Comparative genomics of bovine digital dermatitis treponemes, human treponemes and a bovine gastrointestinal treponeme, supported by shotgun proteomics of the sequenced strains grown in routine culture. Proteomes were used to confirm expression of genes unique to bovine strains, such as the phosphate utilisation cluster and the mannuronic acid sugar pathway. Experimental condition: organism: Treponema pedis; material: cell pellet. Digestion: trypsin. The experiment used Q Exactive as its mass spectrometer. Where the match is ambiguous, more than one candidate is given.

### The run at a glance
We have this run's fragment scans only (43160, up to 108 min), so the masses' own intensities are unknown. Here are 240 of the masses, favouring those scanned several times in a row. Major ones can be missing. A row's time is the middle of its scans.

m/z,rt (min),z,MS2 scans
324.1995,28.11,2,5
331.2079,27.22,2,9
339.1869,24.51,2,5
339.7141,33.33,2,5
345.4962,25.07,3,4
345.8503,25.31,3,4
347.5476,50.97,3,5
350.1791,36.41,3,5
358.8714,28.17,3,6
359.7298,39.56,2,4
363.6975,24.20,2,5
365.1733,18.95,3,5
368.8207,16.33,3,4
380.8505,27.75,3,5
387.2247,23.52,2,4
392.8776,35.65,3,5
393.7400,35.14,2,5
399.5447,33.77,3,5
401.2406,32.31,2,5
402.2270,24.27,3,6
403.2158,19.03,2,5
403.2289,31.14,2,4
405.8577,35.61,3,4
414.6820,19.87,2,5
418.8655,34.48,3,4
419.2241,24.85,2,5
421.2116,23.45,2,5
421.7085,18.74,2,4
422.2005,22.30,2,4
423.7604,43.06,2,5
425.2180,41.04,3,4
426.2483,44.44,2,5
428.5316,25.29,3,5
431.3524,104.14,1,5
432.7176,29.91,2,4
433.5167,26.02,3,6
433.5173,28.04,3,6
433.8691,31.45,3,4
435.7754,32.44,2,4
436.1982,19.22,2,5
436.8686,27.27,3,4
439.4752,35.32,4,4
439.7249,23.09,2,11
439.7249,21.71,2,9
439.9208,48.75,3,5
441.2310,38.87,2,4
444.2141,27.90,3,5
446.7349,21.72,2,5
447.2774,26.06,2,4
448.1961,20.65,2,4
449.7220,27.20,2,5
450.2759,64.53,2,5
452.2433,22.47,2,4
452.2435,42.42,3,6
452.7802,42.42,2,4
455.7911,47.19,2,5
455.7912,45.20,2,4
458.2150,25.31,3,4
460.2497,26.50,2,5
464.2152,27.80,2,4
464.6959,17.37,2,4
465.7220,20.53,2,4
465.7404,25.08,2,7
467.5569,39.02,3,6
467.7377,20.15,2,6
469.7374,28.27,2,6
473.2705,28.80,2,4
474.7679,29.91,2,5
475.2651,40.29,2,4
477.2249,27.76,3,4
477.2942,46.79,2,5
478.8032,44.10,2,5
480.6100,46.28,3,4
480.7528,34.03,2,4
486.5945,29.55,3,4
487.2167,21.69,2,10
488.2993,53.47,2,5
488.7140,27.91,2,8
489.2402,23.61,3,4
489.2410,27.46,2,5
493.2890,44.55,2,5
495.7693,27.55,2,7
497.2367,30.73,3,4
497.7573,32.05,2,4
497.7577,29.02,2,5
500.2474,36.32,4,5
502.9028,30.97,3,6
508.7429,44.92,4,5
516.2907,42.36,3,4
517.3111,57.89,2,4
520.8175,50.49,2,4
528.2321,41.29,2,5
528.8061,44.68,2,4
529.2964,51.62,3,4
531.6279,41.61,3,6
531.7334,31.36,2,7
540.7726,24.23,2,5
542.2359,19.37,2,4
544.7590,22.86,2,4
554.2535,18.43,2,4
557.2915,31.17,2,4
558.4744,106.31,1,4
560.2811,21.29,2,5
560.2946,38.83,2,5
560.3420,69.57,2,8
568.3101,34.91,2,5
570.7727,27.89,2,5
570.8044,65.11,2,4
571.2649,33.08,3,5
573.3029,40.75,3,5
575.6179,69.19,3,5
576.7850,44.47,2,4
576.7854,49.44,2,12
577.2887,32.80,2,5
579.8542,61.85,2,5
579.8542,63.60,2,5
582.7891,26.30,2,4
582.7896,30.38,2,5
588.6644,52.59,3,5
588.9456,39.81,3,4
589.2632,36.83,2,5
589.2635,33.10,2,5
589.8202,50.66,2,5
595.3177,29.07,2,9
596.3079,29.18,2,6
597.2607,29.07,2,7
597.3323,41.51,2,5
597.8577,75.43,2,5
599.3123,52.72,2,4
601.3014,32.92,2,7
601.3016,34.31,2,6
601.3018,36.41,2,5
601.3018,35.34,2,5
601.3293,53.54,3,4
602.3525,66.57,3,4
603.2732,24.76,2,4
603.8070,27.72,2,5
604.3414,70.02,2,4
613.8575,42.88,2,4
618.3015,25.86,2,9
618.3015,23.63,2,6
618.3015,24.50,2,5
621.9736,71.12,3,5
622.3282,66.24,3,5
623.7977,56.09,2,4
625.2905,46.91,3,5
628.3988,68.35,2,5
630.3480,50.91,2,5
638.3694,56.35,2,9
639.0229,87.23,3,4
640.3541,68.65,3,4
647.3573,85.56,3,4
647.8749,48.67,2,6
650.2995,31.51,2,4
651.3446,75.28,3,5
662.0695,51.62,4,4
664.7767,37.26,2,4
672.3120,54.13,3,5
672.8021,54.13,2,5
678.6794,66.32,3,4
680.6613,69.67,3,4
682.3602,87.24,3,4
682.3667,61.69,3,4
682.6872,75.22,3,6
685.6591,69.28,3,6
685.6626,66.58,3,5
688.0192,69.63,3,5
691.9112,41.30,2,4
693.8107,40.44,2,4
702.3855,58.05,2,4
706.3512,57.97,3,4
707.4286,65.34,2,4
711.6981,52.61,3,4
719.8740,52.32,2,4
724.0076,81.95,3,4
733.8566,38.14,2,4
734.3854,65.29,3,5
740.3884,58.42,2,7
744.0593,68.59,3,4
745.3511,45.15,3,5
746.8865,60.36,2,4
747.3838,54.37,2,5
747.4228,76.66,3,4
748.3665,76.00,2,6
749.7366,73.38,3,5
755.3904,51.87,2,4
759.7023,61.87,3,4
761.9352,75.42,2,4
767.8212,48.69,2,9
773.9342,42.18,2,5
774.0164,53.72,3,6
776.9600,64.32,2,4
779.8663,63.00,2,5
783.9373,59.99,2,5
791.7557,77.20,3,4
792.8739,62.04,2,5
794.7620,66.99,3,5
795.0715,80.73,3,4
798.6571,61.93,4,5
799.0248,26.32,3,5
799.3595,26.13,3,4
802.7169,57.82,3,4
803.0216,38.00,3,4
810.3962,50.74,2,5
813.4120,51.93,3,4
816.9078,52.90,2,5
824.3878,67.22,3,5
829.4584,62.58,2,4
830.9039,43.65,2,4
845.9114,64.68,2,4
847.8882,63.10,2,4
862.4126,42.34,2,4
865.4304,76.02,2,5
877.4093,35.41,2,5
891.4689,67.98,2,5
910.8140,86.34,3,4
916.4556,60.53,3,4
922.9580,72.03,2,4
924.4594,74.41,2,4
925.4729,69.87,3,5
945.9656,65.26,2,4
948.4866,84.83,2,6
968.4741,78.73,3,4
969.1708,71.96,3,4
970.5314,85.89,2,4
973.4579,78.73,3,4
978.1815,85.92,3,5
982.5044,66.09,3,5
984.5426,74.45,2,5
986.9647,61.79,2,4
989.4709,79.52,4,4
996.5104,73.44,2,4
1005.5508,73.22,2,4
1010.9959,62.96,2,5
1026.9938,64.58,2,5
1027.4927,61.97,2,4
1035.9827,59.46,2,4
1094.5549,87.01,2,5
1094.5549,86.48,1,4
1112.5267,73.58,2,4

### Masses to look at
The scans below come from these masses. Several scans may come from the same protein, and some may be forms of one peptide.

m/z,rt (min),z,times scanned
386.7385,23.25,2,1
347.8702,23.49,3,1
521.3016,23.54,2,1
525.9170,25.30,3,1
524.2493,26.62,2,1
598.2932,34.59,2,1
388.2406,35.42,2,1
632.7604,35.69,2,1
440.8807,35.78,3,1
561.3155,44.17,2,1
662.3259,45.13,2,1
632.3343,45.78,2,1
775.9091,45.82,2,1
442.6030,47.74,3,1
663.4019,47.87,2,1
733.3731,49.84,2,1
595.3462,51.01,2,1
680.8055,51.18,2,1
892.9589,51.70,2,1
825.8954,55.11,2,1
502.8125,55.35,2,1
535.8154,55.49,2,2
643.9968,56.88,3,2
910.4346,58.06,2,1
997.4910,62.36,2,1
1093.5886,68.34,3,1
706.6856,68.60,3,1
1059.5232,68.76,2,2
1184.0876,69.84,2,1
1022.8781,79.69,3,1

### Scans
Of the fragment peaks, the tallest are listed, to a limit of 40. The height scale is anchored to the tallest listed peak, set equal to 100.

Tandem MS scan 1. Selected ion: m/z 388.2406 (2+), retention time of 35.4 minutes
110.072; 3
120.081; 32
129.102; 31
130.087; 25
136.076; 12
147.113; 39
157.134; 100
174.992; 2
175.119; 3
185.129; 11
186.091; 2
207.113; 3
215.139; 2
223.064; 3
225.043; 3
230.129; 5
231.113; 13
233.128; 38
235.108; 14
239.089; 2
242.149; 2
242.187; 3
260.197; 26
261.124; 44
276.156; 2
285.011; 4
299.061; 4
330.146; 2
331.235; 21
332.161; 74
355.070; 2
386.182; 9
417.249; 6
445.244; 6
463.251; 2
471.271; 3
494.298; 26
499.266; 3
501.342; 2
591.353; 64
Assigned peaks: 147.113 = y1 | 260.197 = y2 | 331.235 = y3 | 494.298 = y4 | 591.353 = y5 | 185.129 = b2 | 445.244 = b4 | 129.102 = y1-H2O | 130.087 = y1-NH3 | 242.187 = y2-H2O | 157.134 = a2 | 417.249 = a4 | 207.113 = int YA-CO | 233.128 = int PY-CO | 235.108 = int YA | 261.124 = int PY | 332.161 = int PYA | 136.076 = imm. Y
Candidates, best first:
1. ALPYALK, fairly high, 90%
Protein: C4 zinc finger (TPE_2193, S5ZPV8, Treponema pedis)

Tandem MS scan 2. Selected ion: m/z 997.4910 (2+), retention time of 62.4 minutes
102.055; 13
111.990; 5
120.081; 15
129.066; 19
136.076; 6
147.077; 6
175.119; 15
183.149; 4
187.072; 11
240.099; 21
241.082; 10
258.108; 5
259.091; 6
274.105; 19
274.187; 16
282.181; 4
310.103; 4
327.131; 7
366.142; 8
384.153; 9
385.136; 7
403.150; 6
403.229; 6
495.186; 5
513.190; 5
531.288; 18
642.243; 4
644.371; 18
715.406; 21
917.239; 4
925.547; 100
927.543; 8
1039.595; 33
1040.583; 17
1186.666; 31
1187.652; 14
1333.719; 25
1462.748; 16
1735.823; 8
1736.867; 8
Assigned peaks: none made
Candidates, best first: no reliable match

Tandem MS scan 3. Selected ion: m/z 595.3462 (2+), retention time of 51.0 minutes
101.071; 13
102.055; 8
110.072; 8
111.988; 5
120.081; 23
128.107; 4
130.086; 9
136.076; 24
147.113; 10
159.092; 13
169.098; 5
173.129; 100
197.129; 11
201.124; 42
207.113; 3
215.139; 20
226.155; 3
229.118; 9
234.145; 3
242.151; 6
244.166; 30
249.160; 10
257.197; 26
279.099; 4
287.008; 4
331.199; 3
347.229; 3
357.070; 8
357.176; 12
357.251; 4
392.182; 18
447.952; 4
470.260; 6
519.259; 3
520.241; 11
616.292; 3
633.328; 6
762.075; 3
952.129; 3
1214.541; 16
Assigned peaks: 147.113 = y1 | 244.166 = y2 | 357.251 = y3 | 201.124 = b2 | 130.086 = y1-NH3 | 226.155 = y2-H2O | 173.129 = a2 | 229.118 = int DL | 242.151 = int LQ | 279.099 = int YD | 357.176 = int DLQ | 392.182 = int LYD | 470.260 = int DLQI | 520.241 = int YDLQ | 101.071 = imm. Q | 136.076 = imm. Y
Candidates, best first:
1. TVLYDLQIPK, low, 55%
Protein: Putative hydrolase (dnaJ, S6A8H9, Treponema pedis), if the peptide is right

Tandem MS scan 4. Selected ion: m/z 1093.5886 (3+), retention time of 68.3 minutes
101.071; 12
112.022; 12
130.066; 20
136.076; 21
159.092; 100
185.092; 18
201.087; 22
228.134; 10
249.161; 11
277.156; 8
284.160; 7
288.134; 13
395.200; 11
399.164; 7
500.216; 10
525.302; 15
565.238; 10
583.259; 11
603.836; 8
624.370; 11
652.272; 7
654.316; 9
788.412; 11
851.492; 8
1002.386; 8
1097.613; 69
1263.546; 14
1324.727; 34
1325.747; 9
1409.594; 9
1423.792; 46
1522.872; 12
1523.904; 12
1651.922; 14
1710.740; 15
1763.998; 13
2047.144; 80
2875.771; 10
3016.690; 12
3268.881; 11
Assigned peaks: 788.412 = y6 | 1097.613 = y9 | 1324.727 = y11 | 1423.792 = y12 | 1522.872 = y13 | 1763.998 = y15 | 2047.144 = y18 | 399.164 = b3-H2O | 500.216 = b4-H2O | 185.092 = int PS | 228.134 = int VQ | 288.134 = int TW | 101.071 = imm. Q | 159.092 = imm. W
Candidates, best first:
1. ETWTTSVAEVQPSVLQVVNLPLVERPVC[Carbamidomethyl]K, fairly high, 90%
Protein: Prothrombin (F2, P00735, Bos taurus), a common contaminant

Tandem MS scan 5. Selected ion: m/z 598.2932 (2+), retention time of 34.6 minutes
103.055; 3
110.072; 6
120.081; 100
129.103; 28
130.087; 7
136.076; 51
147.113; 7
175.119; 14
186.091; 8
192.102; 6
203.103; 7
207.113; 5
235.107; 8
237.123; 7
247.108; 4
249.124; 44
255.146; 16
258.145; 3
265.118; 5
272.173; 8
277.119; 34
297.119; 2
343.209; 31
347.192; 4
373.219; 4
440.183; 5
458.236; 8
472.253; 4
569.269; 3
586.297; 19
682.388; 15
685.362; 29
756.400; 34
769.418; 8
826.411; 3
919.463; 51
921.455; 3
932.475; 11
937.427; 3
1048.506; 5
Assigned peaks: 175.119 = y1 | 272.173 = y2 | 343.209 = y3 | 458.236 = y4 | 586.297 = y5 | 685.362 = y6 | 756.400 = y7 | 919.463 = y8 | 1048.506 = y9 | 277.119 = b2 | 440.183 = b3 | 255.146 = y2-NH3 | 569.269 = y5-NH3 | 249.124 = a2 | 207.113 = int YA-CO | 235.107 = int YA | 120.081 = imm. F | 136.076 = imm. Y
Candidates, best first:
1. FEYAVQDAPR, high, 99%
Protein: Glucose-1-phosphate thymidylyltransferase (rfbA, S6A2J2, Treponema pedis)

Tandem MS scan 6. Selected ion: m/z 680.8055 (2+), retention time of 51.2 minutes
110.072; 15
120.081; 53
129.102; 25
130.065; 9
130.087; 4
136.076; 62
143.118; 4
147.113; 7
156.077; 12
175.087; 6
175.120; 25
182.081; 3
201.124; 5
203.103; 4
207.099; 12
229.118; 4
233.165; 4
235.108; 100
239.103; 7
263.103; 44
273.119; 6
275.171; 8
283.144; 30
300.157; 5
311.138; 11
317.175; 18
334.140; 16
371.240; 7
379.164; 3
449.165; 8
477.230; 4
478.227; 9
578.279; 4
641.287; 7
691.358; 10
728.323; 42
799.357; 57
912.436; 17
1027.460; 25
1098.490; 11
Assigned peaks: 175.120 = y1 | 478.227 = y4 | 641.287 = y5 | 728.323 = y6 | 799.357 = y7 | 912.436 = y8 | 1027.460 = y9 | 1098.490 = y10 | 263.103 = b2 | 334.140 = b3 | 449.165 = b4 | 273.119 = y2-NH3 | 235.108 = a2 | 201.124 = int DL-CO | 229.118 = int DL | 300.157 = int ADL | 120.081 = imm. F | 136.076 = imm. Y
Candidates, best first:
1. DFADLASYSTDR, high, 99%
Protein: C4 zinc finger (TPE_2193, S5ZPV8, Treponema pedis)

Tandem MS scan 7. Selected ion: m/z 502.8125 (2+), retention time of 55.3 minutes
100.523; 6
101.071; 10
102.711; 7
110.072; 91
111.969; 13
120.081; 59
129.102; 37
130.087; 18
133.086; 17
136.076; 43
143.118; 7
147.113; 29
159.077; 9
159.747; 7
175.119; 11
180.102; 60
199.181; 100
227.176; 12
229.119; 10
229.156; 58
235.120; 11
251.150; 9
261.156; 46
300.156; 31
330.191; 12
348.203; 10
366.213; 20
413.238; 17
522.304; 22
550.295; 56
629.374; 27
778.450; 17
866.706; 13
Assigned peaks: none made
Candidates, best first: unknown

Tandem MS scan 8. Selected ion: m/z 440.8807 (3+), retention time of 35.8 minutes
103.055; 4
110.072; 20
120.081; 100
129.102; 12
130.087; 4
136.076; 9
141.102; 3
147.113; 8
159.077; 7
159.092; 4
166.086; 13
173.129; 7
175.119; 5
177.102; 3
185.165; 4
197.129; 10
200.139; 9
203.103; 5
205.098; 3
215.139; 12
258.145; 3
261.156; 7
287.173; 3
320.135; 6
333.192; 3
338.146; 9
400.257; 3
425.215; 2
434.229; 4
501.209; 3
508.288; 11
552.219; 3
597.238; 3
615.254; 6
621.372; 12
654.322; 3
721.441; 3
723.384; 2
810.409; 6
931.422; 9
Assigned peaks: 147.113 = y1 | 931.422 = y9 | 129.102 = y1-H2O | 130.087 = y1-NH3 | 287.173 = y3-CH4SO | 400.257 = y4-CH4SO | 810.409 = y8-CH4SO | 215.139 = a2 | 177.102 = int FG-CO | 205.098 = int FG | 110.072 = imm. H | 120.081 = imm. F
Candidates, best first:
1. ELFGSGEHLGM[Oxidation]K, low, 60%
Protein: Glucose-1-phosphate thymidylyltransferase (rfbA, S6A2J2, Treponema pedis), if the peptide is right

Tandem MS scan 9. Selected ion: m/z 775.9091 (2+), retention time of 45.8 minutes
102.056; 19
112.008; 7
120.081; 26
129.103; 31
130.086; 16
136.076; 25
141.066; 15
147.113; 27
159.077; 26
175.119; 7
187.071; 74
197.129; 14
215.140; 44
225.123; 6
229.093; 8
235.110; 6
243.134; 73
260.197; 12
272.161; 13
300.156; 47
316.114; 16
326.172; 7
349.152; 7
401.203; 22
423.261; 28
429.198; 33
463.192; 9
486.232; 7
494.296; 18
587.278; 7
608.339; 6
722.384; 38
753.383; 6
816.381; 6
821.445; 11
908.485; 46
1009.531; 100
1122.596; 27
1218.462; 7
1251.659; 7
Assigned peaks: 147.113 = y1 | 260.197 = y2 | 423.261 = y3 | 494.296 = y4 | 608.339 = y5 | 722.384 = y6 | 821.445 = y7 | 908.485 = y8 | 1009.531 = y9 | 1251.659 = y11 | 187.071 = b2 | 300.156 = b3 | 429.198 = b4 | 129.103 = y1-H2O | 130.086 = y1-NH3 | 159.077 = a2 | 272.161 = a3 | 401.203 = a4 | 197.129 = int IT-H2O | 215.140 = int IT | 225.123 = int EI-H2O | 229.093 = int NN | 235.110 = int AY | 243.134 = int EI | 349.152 = int NAY | 463.192 = int NNAY | 102.056 = imm. E | 136.076 = imm. Y
Candidates, best first:
1. GEIEITSVNNAYLK, high, 99%
Protein: Glucose-1-phosphate thymidylyltransferase (rfbA, S6A2J2, Treponema pedis)

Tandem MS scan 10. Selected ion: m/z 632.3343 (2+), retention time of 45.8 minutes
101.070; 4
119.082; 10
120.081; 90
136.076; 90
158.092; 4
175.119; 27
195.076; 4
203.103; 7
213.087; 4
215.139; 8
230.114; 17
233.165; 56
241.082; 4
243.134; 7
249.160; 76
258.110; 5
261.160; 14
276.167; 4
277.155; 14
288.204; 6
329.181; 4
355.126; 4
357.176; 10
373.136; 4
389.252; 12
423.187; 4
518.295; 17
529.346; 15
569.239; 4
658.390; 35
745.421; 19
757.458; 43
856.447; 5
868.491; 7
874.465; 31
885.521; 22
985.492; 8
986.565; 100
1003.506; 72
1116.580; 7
Assigned peaks: 175.119 = y1 | 276.167 = y2 | 389.252 = y3 | 518.295 = y4 | 745.421 = y6 | 874.465 = y7 | 1003.506 = y8 | 261.160 = b2 | 158.092 = y1-NH3 | 856.447 = y7-H2O | 985.492 = y8-H2O | 233.165 = a2 | 215.139 = int LT | 243.134 = int LE | 355.126 = int EEN-H2O | 357.176 = int ENI | 373.136 = int EEN | 120.081 = imm. F
Candidates, best first:
1. FLEENIELTR, high, 99%
Protein: Protein RecA (recA, S6A8D0, Treponema pedis)
Probably mixed in: YITQVEQIIR, 2+, precursor 631.86. Ions: 277.155 = b2 | 288.204 = y2 | 529.346 = y4 | 658.390 = y5 | 757.458 = y6 | 885.521 = y7 | 986.565 = y8

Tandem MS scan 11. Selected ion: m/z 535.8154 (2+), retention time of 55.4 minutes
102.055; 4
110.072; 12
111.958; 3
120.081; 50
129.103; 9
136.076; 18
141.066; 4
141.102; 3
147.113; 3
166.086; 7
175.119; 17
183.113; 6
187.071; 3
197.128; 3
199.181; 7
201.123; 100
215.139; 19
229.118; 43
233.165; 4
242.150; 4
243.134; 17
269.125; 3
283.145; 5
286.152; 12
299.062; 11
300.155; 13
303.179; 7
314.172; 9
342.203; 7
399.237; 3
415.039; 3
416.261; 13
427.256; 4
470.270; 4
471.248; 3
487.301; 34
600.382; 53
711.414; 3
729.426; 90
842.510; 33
Assigned peaks: 175.119 = y1 | 303.179 = y2 | 416.261 = y3 | 487.301 = y4 | 600.382 = y5 | 729.426 = y6 | 842.510 = y7 | 229.118 = b2 | 342.203 = b3 | 471.248 = b4 | 286.152 = y2-NH3 | 399.237 = y3-NH3 | 470.270 = y4-NH3 | 711.414 = y6-H2O | 201.123 = a2 | 215.139 = int IE-CO | 242.150 = int IQ | 243.134 = int IE | 314.172 = int EIA | 427.256 = int IEIA | 102.055 = imm. E
Candidates, best first:
1. DLIEIAIQR, high, 99%
Protein: Pyruvate, phosphate dikinase (TPE_0041, S6A7R4, Treponema pedis)

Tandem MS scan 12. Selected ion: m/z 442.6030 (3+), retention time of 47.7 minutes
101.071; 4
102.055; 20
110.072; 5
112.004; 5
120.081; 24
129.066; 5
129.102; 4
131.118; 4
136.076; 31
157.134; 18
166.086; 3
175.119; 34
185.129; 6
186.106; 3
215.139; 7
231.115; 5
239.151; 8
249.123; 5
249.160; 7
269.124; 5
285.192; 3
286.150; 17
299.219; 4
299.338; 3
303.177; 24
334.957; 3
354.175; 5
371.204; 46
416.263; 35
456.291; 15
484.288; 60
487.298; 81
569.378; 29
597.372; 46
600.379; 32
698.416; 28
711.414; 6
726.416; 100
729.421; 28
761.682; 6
Relative to scan 11, the neutral mass is about 255.17 Da heavier. Shared peaks include scan 11's y1, y2, y3, y4, y5 and y6. Moved by the same mass: scan 11's b2 to 484.288 (b4 here), b3 to 597.372 (b5 here), b4 to 726.416 (b6 here).
Assigned peaks: 175.119 = y1 | 303.177 = y2 | 416.263 = y3 | 487.298 = y4 | 600.379 = y5 | 729.421 = y6 | 371.204 = b3 | 186.106 = b3 2+ | 484.288 = b4 | 597.372 = b5 | 726.416 = b6 | 286.150 = y2-NH3 | 711.414 = y6-H2O | 239.151 = b2-NH3 | 354.175 = b3-NH3 | 456.291 = a4 | 569.378 = a5 | 698.416 = a6 | 157.134 = int IA-CO | 185.129 = int IA | 101.071 = imm. Q | 102.055 = imm. E
Candidates, best first:
1. VRDLIEIAIQR, high, 99%
Protein: Pyruvate, phosphate dikinase (TPE_0041, S6A7R4, Treponema pedis)

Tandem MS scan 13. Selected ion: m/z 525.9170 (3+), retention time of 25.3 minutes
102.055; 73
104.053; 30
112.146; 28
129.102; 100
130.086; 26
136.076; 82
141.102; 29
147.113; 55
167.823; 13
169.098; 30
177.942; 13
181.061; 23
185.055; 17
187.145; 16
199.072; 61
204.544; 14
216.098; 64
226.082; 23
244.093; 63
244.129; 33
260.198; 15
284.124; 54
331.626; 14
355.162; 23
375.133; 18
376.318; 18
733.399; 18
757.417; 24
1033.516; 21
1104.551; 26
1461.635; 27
Assigned peaks: 147.113 = y1 | 260.198 = y2 | 1033.516 = y9 | 1104.551 = y10 | 244.093 = b2 | 375.133 = b3 | 129.102 = y1-H2O | 130.086 = y1-NH3 | 226.082 = b2-H2O | 216.098 = a2 | 284.124 = int PAD | 355.162 = int PADA | 102.055 = imm. E | 104.053 = imm. M
Candidates, best first:
1. NEMPADANTEDKLK, high, 99%
Protein: Protein RecA (recA, S6A8D0, Treponema pedis)

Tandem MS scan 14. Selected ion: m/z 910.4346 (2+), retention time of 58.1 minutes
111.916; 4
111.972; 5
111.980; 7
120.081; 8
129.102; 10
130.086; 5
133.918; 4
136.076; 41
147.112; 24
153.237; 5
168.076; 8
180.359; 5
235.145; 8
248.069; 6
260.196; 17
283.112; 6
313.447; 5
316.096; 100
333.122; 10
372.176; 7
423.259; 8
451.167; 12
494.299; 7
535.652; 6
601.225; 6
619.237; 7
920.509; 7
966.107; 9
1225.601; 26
Assigned peaks: 147.112 = y1 | 260.196 = y2 | 423.259 = y3 | 494.299 = y4 | 1225.601 = y10 | 333.122 = b3 | 129.102 = y1-H2O | 130.086 = y1-NH3 | 168.076 = b2-H2O | 316.096 = b3-NH3 | 248.069 = int SC[Carbamidomethyl] | 372.176 = int IEE | 136.076 = imm. Y
Candidates, best first:
1. QGM[Oxidation]YVSC[Carbamidomethyl]IEEIAYLK, fairly high, 90%
Protein: Glucose-1-phosphate thymidylyltransferase (rfbA, S6A2J2, Treponema pedis)

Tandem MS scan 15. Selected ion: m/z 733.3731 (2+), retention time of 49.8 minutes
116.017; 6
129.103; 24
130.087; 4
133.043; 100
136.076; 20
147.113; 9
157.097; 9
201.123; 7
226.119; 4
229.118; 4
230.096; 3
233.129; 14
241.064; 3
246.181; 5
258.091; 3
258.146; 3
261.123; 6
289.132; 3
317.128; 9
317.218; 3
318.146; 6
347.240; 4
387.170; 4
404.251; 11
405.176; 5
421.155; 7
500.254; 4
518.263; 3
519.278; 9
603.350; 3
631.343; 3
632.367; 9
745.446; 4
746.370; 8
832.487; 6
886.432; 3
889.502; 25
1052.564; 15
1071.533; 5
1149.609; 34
Assigned peaks: 147.113 = y1 | 246.181 = y2 | 317.218 = y3 | 404.251 = y4 | 519.278 = y5 | 632.367 = y6 | 745.446 = y7 | 832.487 = y8 | 889.502 = y9 | 1052.564 = y10 | 1149.609 = y11 | 157.097 = b2 | 317.128 = b3 | 130.087 = y1-NH3 | 129.103 = a2 | 289.132 = a3 | 201.123 = int SL | 229.118 = int LD | 230.096 = int C[Carbamidomethyl]P-CO | 233.129 = int PY-CO | 258.091 = int C[Carbamidomethyl]P | 258.146 = int GSL | 261.123 = int PY | 318.146 = int PYG | 405.176 = int PYGS | 421.155 = int C[Carbamidomethyl]PY | 518.263 = int PYGSL | 631.343 = int PYGSLL | 133.043 = imm. C(cam) | 136.076 = imm. Y
Candidates, best first:
1. GVC[Carbamidomethyl]PYGSLLDSAVK, high, 99%
Protein: Protein RecA (recA, S6A8D0, Treponema pedis)

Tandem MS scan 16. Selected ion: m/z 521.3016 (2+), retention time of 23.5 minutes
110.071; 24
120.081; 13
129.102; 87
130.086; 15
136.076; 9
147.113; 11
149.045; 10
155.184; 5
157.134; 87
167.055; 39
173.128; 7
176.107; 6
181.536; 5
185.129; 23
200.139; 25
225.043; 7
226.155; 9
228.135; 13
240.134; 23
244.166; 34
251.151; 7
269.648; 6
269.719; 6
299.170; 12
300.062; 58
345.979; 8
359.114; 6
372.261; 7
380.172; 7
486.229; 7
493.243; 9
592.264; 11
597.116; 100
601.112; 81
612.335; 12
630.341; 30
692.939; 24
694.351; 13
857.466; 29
Assigned peaks: 147.113 = y1 | 244.166 = y2 | 372.261 = y3 | 251.151 = y4 2+ | 630.341 = y5 | 857.466 = y7 | 185.129 = b2 | 299.170 = b3 | 129.102 = y1-H2O | 130.086 = y1-NH3 | 226.155 = y2-H2O | 612.335 = y5-H2O | 157.134 = a2
Candidates, best first:
1. ALNIEEKPK, high, 99%
Protein: Glucose-1-phosphate thymidylyltransferase (rfbA, S6A2J2, Treponema pedis)

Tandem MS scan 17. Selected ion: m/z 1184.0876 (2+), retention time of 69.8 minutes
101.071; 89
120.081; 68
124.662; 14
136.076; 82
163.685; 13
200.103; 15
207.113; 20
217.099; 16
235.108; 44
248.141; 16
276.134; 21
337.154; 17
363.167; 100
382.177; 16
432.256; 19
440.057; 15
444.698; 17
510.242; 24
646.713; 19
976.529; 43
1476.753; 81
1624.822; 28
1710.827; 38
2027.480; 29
Assigned peaks: 432.256 = y4 | 976.529 = y9 | 1476.753 = y14 | 235.108 = b2 | 363.167 = b3 | 510.242 = b4 | 217.099 = b2-H2O | 207.113 = a2 | 200.103 = int AQ | 248.141 = int QF-CO | 276.134 = int QF | 382.177 = int FFS | 101.071 = imm. Q | 120.081 = imm. F | 136.076 = imm. Y
Candidates, best first:
1. YAQFFSFGTNDLTQTTLGLSR, fairly high, 90%
Protein: Pyruvate, phosphate dikinase (TPE_0041, S6A7R4, Treponema pedis)

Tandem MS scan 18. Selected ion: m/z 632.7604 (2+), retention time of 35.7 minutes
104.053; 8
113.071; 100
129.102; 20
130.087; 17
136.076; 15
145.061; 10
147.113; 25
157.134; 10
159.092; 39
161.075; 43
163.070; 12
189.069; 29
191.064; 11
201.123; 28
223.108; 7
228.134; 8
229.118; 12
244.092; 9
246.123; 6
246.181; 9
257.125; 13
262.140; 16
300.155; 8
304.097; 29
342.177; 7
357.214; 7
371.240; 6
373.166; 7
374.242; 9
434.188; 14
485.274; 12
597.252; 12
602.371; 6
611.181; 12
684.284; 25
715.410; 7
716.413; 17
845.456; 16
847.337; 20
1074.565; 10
Assigned peaks: 147.113 = y1 | 262.140 = y2 | 434.188 = y4 | 597.252 = y5 | 684.284 = y6 | 145.061 = b2 | 129.102 = y1-H2O | 130.087 = y1-NH3 | 136.076 = imm. Y | 159.092 = imm. W
Candidates, best first:
1. SGSWYSYGDDK, high, 99%
Protein: Protein RecA (recA, S6A8D0, Treponema pedis)

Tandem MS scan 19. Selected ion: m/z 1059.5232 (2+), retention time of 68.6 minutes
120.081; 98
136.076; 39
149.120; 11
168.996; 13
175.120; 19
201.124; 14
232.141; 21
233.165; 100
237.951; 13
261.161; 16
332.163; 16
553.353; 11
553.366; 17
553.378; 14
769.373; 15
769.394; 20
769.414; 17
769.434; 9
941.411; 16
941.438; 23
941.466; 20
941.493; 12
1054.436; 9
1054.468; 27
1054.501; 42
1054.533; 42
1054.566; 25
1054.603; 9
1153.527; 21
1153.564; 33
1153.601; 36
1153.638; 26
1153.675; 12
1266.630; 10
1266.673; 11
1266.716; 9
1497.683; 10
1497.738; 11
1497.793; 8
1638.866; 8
Assigned peaks: 175.120 = y1 | 232.141 = y2 | 769.394 = y6 | 941.438 = y8 | 1054.533 = y9 | 1153.601 = y10 | 1266.673 = y11 | 1497.738 = y13 | 261.161 = b2 | 233.165 = a2 | 120.081 = imm. F | 136.076 = imm. Y
Candidates, best first:
1. FIGTDSC[Carbamidomethyl]ALVLGDNIFYGR, high, 99%
Protein: Glucose-1-phosphate thymidylyltransferase (rfbA, S6A2J2, Treponema pedis)

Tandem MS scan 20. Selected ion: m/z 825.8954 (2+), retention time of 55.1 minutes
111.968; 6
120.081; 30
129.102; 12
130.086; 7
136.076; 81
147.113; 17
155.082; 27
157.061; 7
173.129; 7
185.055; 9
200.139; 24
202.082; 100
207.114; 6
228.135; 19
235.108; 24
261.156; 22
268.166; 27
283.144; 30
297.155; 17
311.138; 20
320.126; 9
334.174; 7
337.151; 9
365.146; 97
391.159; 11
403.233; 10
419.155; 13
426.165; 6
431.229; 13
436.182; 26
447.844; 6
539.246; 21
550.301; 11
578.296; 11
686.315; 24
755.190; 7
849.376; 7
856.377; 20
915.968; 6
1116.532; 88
Assigned peaks: 147.113 = y1 | 261.156 = y2 | 539.246 = y4 | 686.315 = y5 | 849.376 = y6 | 1116.532 = y9 | 202.082 = b2 | 365.146 = b3 | 436.182 = b4 | 129.102 = y1-H2O | 130.086 = y1-NH3 | 185.055 = b2-NH3 | 419.155 = b4-NH3 | 337.151 = a3 | 155.082 = int PG | 207.114 = int YA-CO | 235.108 = int YA | 268.166 = int AVP | 283.144 = int YF-CO | 311.138 = int YF | 334.174 = int YAV | 426.165 = int FYD | 431.229 = int YAVP | 578.296 = int PGLYF | 120.081 = imm. F | 136.076 = imm. Y
Candidates, best first:
1. SNYAVPGLYFYDNK, high, 99%
Protein: Glucose-1-phosphate thymidylyltransferase (rfbA, S6A2J2, Treponema pedis)

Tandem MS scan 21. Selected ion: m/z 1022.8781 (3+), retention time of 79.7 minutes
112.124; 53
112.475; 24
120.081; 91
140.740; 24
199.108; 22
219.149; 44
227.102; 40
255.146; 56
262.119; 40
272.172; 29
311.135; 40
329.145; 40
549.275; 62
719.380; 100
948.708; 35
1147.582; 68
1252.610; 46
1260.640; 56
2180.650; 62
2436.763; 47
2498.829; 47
Assigned peaks: 272.172 = y2 | 549.275 = y5 | 719.380 = y7 | 1147.582 = y11 | 1260.640 = y12 | 255.146 = y2-NH3 | 329.145 = int PSGS
Candidates, best first:
1. LGSNPAIGNIDSIPSGSILLDEALGIGGYPR, low, 60%
Protein: Protein RecA (recA, S6A8D0, Treponema pedis), if the peptide is right

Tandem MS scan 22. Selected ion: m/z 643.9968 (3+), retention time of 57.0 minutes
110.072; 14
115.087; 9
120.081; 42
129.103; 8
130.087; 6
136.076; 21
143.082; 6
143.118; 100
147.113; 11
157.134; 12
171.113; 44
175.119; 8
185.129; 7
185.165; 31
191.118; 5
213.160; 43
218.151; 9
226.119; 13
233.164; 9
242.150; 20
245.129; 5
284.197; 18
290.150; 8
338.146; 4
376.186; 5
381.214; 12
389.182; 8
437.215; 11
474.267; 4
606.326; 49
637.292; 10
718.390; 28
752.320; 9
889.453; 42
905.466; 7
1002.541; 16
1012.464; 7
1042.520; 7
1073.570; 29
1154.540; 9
Assigned peaks: 147.113 = y1 | 218.151 = y2 | 381.214 = y3 | 606.326 = y5 | 171.113 = b2 | 242.150 = b3 | 129.103 = y1-H2O | 130.087 = y1-NH3 | 1154.540 = y10-NH3 | 143.118 = a2 | 115.087 = int AA-CO | 143.082 = int AA | 157.134 = int IA-CO | 185.129 = int IA | 226.119 = int PQ | 290.150 = int AAF | 338.146 = int AEH | 376.186 = int FID | 389.182 = int PQY | 437.215 = int HALD | 110.072 = imm. H | 120.081 = imm. F | 136.076 = imm. Y
Candidates, best first:
1. GIAAFIDAEHALDPQYAK, fairly high, 90%
Protein: Protein RecA (recA, S6A8D0, Treponema pedis)
Probably mixed in: VIAIGNPFGLER, 2+, precursor 643.37. Ions: 175.119 = y1 | 213.160 = b2 | 284.197 = b3 | 474.267 = y4 | 718.390 = y6 | 889.453 = y8 | 1002.541 = y9 | 1073.570 = y10

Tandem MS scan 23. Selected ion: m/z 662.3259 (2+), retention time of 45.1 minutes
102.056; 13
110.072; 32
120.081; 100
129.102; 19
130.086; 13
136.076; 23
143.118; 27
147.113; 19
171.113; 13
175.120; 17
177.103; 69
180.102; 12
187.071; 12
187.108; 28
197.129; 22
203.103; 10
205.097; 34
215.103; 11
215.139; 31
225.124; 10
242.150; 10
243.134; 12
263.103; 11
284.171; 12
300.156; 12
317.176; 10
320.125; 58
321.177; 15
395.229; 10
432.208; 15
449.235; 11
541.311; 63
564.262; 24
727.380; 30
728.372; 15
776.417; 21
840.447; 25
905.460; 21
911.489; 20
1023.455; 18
Assigned peaks: 147.113 = y1 | 321.177 = y3 | 449.235 = y4 | 564.262 = y5 | 776.417 = y7 | 905.460 = y8 | 205.097 = b2 | 320.125 = b3 | 129.102 = y1-H2O | 130.086 = y1-NH3 | 432.208 = y4-NH3 | 177.103 = a2 | 187.108 = int DV-CO | 215.103 = int DV | 215.139 = int EL-CO | 225.124 = int EL-H2O | 243.134 = int EL | 263.103 = int FD | 102.056 = imm. E | 120.081 = imm. F
Candidates, best first:
1. GFDVELVDQSSK, high, 99%
Protein: Small ribosomal subunit protein uS10 (rpsJ, A0AA87NUS0, Treponema medium)

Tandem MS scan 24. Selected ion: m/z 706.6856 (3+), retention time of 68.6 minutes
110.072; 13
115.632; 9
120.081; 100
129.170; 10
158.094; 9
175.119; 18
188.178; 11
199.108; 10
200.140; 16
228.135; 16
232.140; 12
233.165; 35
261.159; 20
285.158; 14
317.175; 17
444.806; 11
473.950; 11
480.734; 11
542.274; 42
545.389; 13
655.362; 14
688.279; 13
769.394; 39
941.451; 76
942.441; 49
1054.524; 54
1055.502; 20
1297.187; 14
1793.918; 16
Same neutral mass as scan 19, at another charge and at about the same time. The peaks in common include scan 19's b2, y1, y2, y6, y8 and y9.
Assigned peaks: 175.119 = y1 | 232.140 = y2 | 542.274 = y4 | 655.362 = y5 | 769.394 = y6 | 941.451 = y8 | 1054.524 = y9 | 261.159 = b2 | 158.094 = y1-NH3 | 233.165 = a2 | 200.140 = int NI-CO | 228.135 = int NI | 120.081 = imm. F
Candidates, best first:
1. FIGTDSC[Carbamidomethyl]ALVLGDNIFYGR, fairly high, 90%
Protein: Glucose-1-phosphate thymidylyltransferase (rfbA, S6A2J2, Treponema pedis)

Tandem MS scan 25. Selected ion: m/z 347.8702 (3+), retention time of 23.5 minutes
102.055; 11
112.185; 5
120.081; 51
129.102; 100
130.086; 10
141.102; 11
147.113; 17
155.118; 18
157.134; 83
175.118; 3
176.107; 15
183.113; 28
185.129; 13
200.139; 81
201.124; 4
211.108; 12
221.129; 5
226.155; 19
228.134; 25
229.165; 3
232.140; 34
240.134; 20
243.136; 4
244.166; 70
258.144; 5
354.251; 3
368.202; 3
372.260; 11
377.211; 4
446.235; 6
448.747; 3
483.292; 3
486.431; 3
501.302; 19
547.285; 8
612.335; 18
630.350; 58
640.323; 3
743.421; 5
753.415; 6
The same neutral mass as scan 16, at another charge and at about the same time. Shared peaks include that scan's b2, y1, y2, y3 and y5.
Assigned peaks: 147.113 = y1 | 244.166 = y2 | 372.260 = y3 | 501.302 = y4 | 630.350 = y5 | 743.421 = y6 | 185.129 = b2 | 129.102 = y1-H2O | 130.086 = y1-NH3 | 226.155 = y2-H2O | 354.251 = y3-H2O | 483.292 = y4-H2O | 612.335 = y5-H2O | 157.134 = a2 | 102.055 = imm. E
Candidates, best first:
1. ALNIEEKPK, high, 99%
Protein: Glucose-1-phosphate thymidylyltransferase (rfbA, S6A2J2, Treponema pedis)

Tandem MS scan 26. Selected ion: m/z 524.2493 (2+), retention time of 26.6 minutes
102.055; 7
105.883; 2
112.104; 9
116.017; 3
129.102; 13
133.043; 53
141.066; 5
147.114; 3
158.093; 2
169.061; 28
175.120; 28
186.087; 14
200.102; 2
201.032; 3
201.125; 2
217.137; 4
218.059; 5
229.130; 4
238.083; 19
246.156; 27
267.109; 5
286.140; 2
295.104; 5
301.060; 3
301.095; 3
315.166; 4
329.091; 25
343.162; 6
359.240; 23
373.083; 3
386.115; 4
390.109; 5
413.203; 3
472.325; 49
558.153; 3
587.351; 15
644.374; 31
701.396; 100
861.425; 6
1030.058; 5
Assigned peaks: 175.120 = y1 | 246.156 = y2 | 359.240 = y3 | 472.325 = y4 | 587.351 = y5 | 644.374 = y6 | 701.396 = y7 | 861.425 = y8 | 158.093 = y1-NH3 | 229.130 = y2-NH3 | 169.061 = b2-H2O | 329.091 = b3-H2O | 386.115 = b4-H2O | 102.055 = a1 | 218.059 = int GC[Carbamidomethyl] | 286.140 = int GDI | 343.162 = int GGDI | 390.109 = int C[Carbamidomethyl]GGD | 133.043 = imm. C(cam)
Candidates, best first:
1. EGC[Carbamidomethyl]GGDIIAR, high, 99%
Protein: DNA topoisomerase 1 (topA, A0A0B7GTF7, Treponema phagedenis)

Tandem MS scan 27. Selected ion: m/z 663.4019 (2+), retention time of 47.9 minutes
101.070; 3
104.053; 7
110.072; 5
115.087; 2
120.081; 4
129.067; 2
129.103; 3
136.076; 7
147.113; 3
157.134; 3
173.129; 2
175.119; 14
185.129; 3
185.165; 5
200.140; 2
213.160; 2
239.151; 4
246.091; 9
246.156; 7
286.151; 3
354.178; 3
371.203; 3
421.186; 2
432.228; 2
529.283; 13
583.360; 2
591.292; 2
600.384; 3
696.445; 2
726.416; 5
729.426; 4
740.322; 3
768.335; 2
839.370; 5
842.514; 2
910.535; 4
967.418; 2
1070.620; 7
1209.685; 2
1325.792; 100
The same neutral mass as scan 12, at another charge and at about the same time. Shared peaks include that scan's b3, b6, y1, y5 and y6.
Assigned peaks: 175.119 = y1 | 600.384 = y5 | 729.426 = y6 | 842.514 = y7 | 1070.620 = y9 | 371.203 = b3 | 726.416 = b6 | 910.535 = b8 | 286.151 = y2-NH3 | 583.360 = y5-NH3 | 1209.685 = y10-NH3 | 239.151 = b2-NH3 | 354.178 = b3-NH3 | 1325.792 = precursor | 101.070 = imm. Q
Candidates, best first:
1. VRDLIEIAIQR, high, 99%
Protein: Pyruvate, phosphate dikinase (TPE_0041, S6A7R4, Treponema pedis)

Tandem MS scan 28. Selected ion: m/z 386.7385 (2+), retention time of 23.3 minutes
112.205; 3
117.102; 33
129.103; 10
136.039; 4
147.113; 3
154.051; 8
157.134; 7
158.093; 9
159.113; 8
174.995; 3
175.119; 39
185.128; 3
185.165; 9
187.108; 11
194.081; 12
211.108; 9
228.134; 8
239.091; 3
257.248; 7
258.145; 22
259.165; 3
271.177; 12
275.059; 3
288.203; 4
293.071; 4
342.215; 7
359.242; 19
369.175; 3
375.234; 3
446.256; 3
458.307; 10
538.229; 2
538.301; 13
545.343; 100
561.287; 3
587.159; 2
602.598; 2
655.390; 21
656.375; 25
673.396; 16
Assigned peaks: 175.119 = y1 | 288.203 = y2 | 359.242 = y3 | 458.307 = y4 | 545.343 = y5 | 673.396 = y6 | 228.134 = b2 | 158.093 = y1-NH3 | 271.177 = y2-NH3 | 342.215 = y3-NH3 | 655.390 = y6-H2O | 656.375 = y6-NH3 | 211.108 = b2-NH3 | 157.134 = int AL-CO | 159.113 = int SV-CO | 185.128 = int AL | 187.108 = int SV | 258.145 = int SVA
Candidates, best first:
1. VQSVALR, high, 99%
Protein: DNA topoisomerase 1 (topA, A0A0B7GTF7, Treponema phagedenis)

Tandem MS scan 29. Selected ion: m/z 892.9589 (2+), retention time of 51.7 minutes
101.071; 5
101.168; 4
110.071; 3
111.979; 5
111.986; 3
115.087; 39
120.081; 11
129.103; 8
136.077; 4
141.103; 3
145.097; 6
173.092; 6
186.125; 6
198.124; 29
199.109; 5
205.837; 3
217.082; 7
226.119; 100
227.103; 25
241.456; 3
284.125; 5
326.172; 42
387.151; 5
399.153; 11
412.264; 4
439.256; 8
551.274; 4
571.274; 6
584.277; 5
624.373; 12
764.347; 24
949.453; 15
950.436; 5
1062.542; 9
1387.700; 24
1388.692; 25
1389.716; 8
Assigned peaks: 764.347 = y7 | 949.453 = y9 | 1062.542 = y10 | 1387.700 = y13 | 173.092 = b2 | 145.097 = a2 | 101.071 = imm. Q | 120.081 = imm. F | 1388.692 = y13 isotope
Candidates, best first:
1. TAPQPEVIGKPADDSLF, fairly high, 90%
Protein: Protein RecA (recA, S6A8D0, Treponema pedis)

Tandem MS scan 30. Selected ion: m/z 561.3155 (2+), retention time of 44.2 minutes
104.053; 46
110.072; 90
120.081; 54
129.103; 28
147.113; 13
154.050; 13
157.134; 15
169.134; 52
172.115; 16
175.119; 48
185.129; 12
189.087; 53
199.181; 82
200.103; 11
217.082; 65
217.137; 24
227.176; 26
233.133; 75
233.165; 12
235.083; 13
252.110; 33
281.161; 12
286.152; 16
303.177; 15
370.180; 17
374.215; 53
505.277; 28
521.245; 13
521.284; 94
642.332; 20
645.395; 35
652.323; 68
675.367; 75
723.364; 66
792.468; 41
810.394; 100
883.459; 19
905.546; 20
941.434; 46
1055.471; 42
Assigned peaks: 147.113 = y1 | 645.395 = y6 | 792.468 = y7 | 905.546 = y8 | 217.082 = b2 | 129.103 = y1-H2O | 189.087 = a2 | 120.081 = imm. F
Candidates, best first:
1. SEIFTNGIIK, fairly high, 90%
Protein: Ion-translocating oxidoreductase complex subunit E (nqrD, S6A8E1, Treponema pedis)
Probably mixed in: M[Oxidation]IINHNMSAMFAQR, 3+, precursor 560.60. Ions: 175.119 = y1 | 303.177 = y2 | 374.215 = y3 | 521.284 = y4 | 652.323 = y5 | 723.364 = y6 | 810.394 = y7 | 941.434 = y8 | 1055.471 = y9

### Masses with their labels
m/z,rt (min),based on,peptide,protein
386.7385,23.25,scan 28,VQSVALR,topA
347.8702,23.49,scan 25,ALNIEEKPK,rfbA
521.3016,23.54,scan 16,ALNIEEKPK,rfbA
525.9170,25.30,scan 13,NEMPADANTEDKLK,recA
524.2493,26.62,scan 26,EGC[Carbamidomethyl]GGDIIAR,topA
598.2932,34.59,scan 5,FEYAVQDAPR,rfbA
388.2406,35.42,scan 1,ALPYALK,C4 zinc finger (S5ZPV8)
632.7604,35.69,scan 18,SGSWYSYGDDK,recA
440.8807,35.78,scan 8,ELFGSGEHLGM[Oxidation]K (uncertain),"rfbA, if the peptide is right"
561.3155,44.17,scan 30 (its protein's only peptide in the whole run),SEIFTNGIIK,nqrD (rests on one peptide)
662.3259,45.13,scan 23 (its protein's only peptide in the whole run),GFDVELVDQSSK,rpsJ (rests on one peptide)
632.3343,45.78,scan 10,FLEENIELTR,recA
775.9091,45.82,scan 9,GEIEITSVNNAYLK,rfbA
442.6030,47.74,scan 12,VRDLIEIAIQR,"Pyruvate, phosphate dikinase (S6A7R4)"
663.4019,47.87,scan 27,VRDLIEIAIQR,"Pyruvate, phosphate dikinase (S6A7R4)"
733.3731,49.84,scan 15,GVC[Carbamidomethyl]PYGSLLDSAVK,recA
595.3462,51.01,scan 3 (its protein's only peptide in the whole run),TVLYDLQIPK (uncertain),"dnaJ, if the peptide is right (rests on one peptide)"
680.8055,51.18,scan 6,DFADLASYSTDR,C4 zinc finger (S5ZPV8)
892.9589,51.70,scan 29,TAPQPEVIGKPADDSLF,recA
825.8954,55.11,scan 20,SNYAVPGLYFYDNK,rfbA
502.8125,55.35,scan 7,unlabelled,-
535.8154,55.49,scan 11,DLIEIAIQR,"Pyruvate, phosphate dikinase (S6A7R4)"
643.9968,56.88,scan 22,GIAAFIDAEHALDPQYAK,recA
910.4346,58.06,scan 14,QGM[Oxidation]YVSC[Carbamidomethyl]IEEIAYLK,rfbA
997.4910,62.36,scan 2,unlabelled,-
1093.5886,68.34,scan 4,ETWTTSVAEVQPSVLQVVNLPLVERPVC[Carbamidomethyl]K,"F2 of Bos taurus, a contaminant"
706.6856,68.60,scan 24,FIGTDSC[Carbamidomethyl]ALVLGDNIFYGR,rfbA
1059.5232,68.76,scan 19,FIGTDSC[Carbamidomethyl]ALVLGDNIFYGR,rfbA
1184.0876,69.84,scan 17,YAQFFSFGTNDLTQTTLGLSR,"Pyruvate, phosphate dikinase (S6A7R4)"
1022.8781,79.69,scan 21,LGSNPAIGNIDSIPSGSILLDEALGIGGYPR (uncertain),"recA, if the peptide is right"

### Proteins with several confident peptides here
- Scans 1 and 6: 2 peptides of C4 zinc finger (TPE_2193, S5ZPV8, Treponema pedis). These scans cover residues 42-53 and 99-105 of its 119 residues.
- Scans 5, 9, 14, 16, 19, 20, 24 and 25: 6 peptides of Glucose-1-phosphate thymidylyltransferase (rfbA, S6A2J2, Treponema pedis). These scans cover residues 75-84, 96-114, 157-165, 169-182, 196-209 and 247-261 of its 291 residues. Scan 8 may belong here too.
- Scans 10, 13, 15, 18, 22 and 29: 6 peptides of Protein RecA (recA, S6A8D0, Treponema pedis). These scans cover residues 6-19, 100-117, 280-293, 300-310, 321-330 and 392-408 of its 408 residues. Scan 21 may belong here too.
- Scans 11, 12, 17 and 27: 3 peptides of Pyruvate, phosphate dikinase (TPE_0041, S6A7R4, Treponema pedis). These scans cover residues 763-783 and 811-821 of its 976 residues.
- Scans 26 and 28: 2 peptides of DNA topoisomerase 1 (topA, A0A0B7GTF7, Treponema phagedenis). These scans cover residues 180-186 and 629-638 of its 716 residues.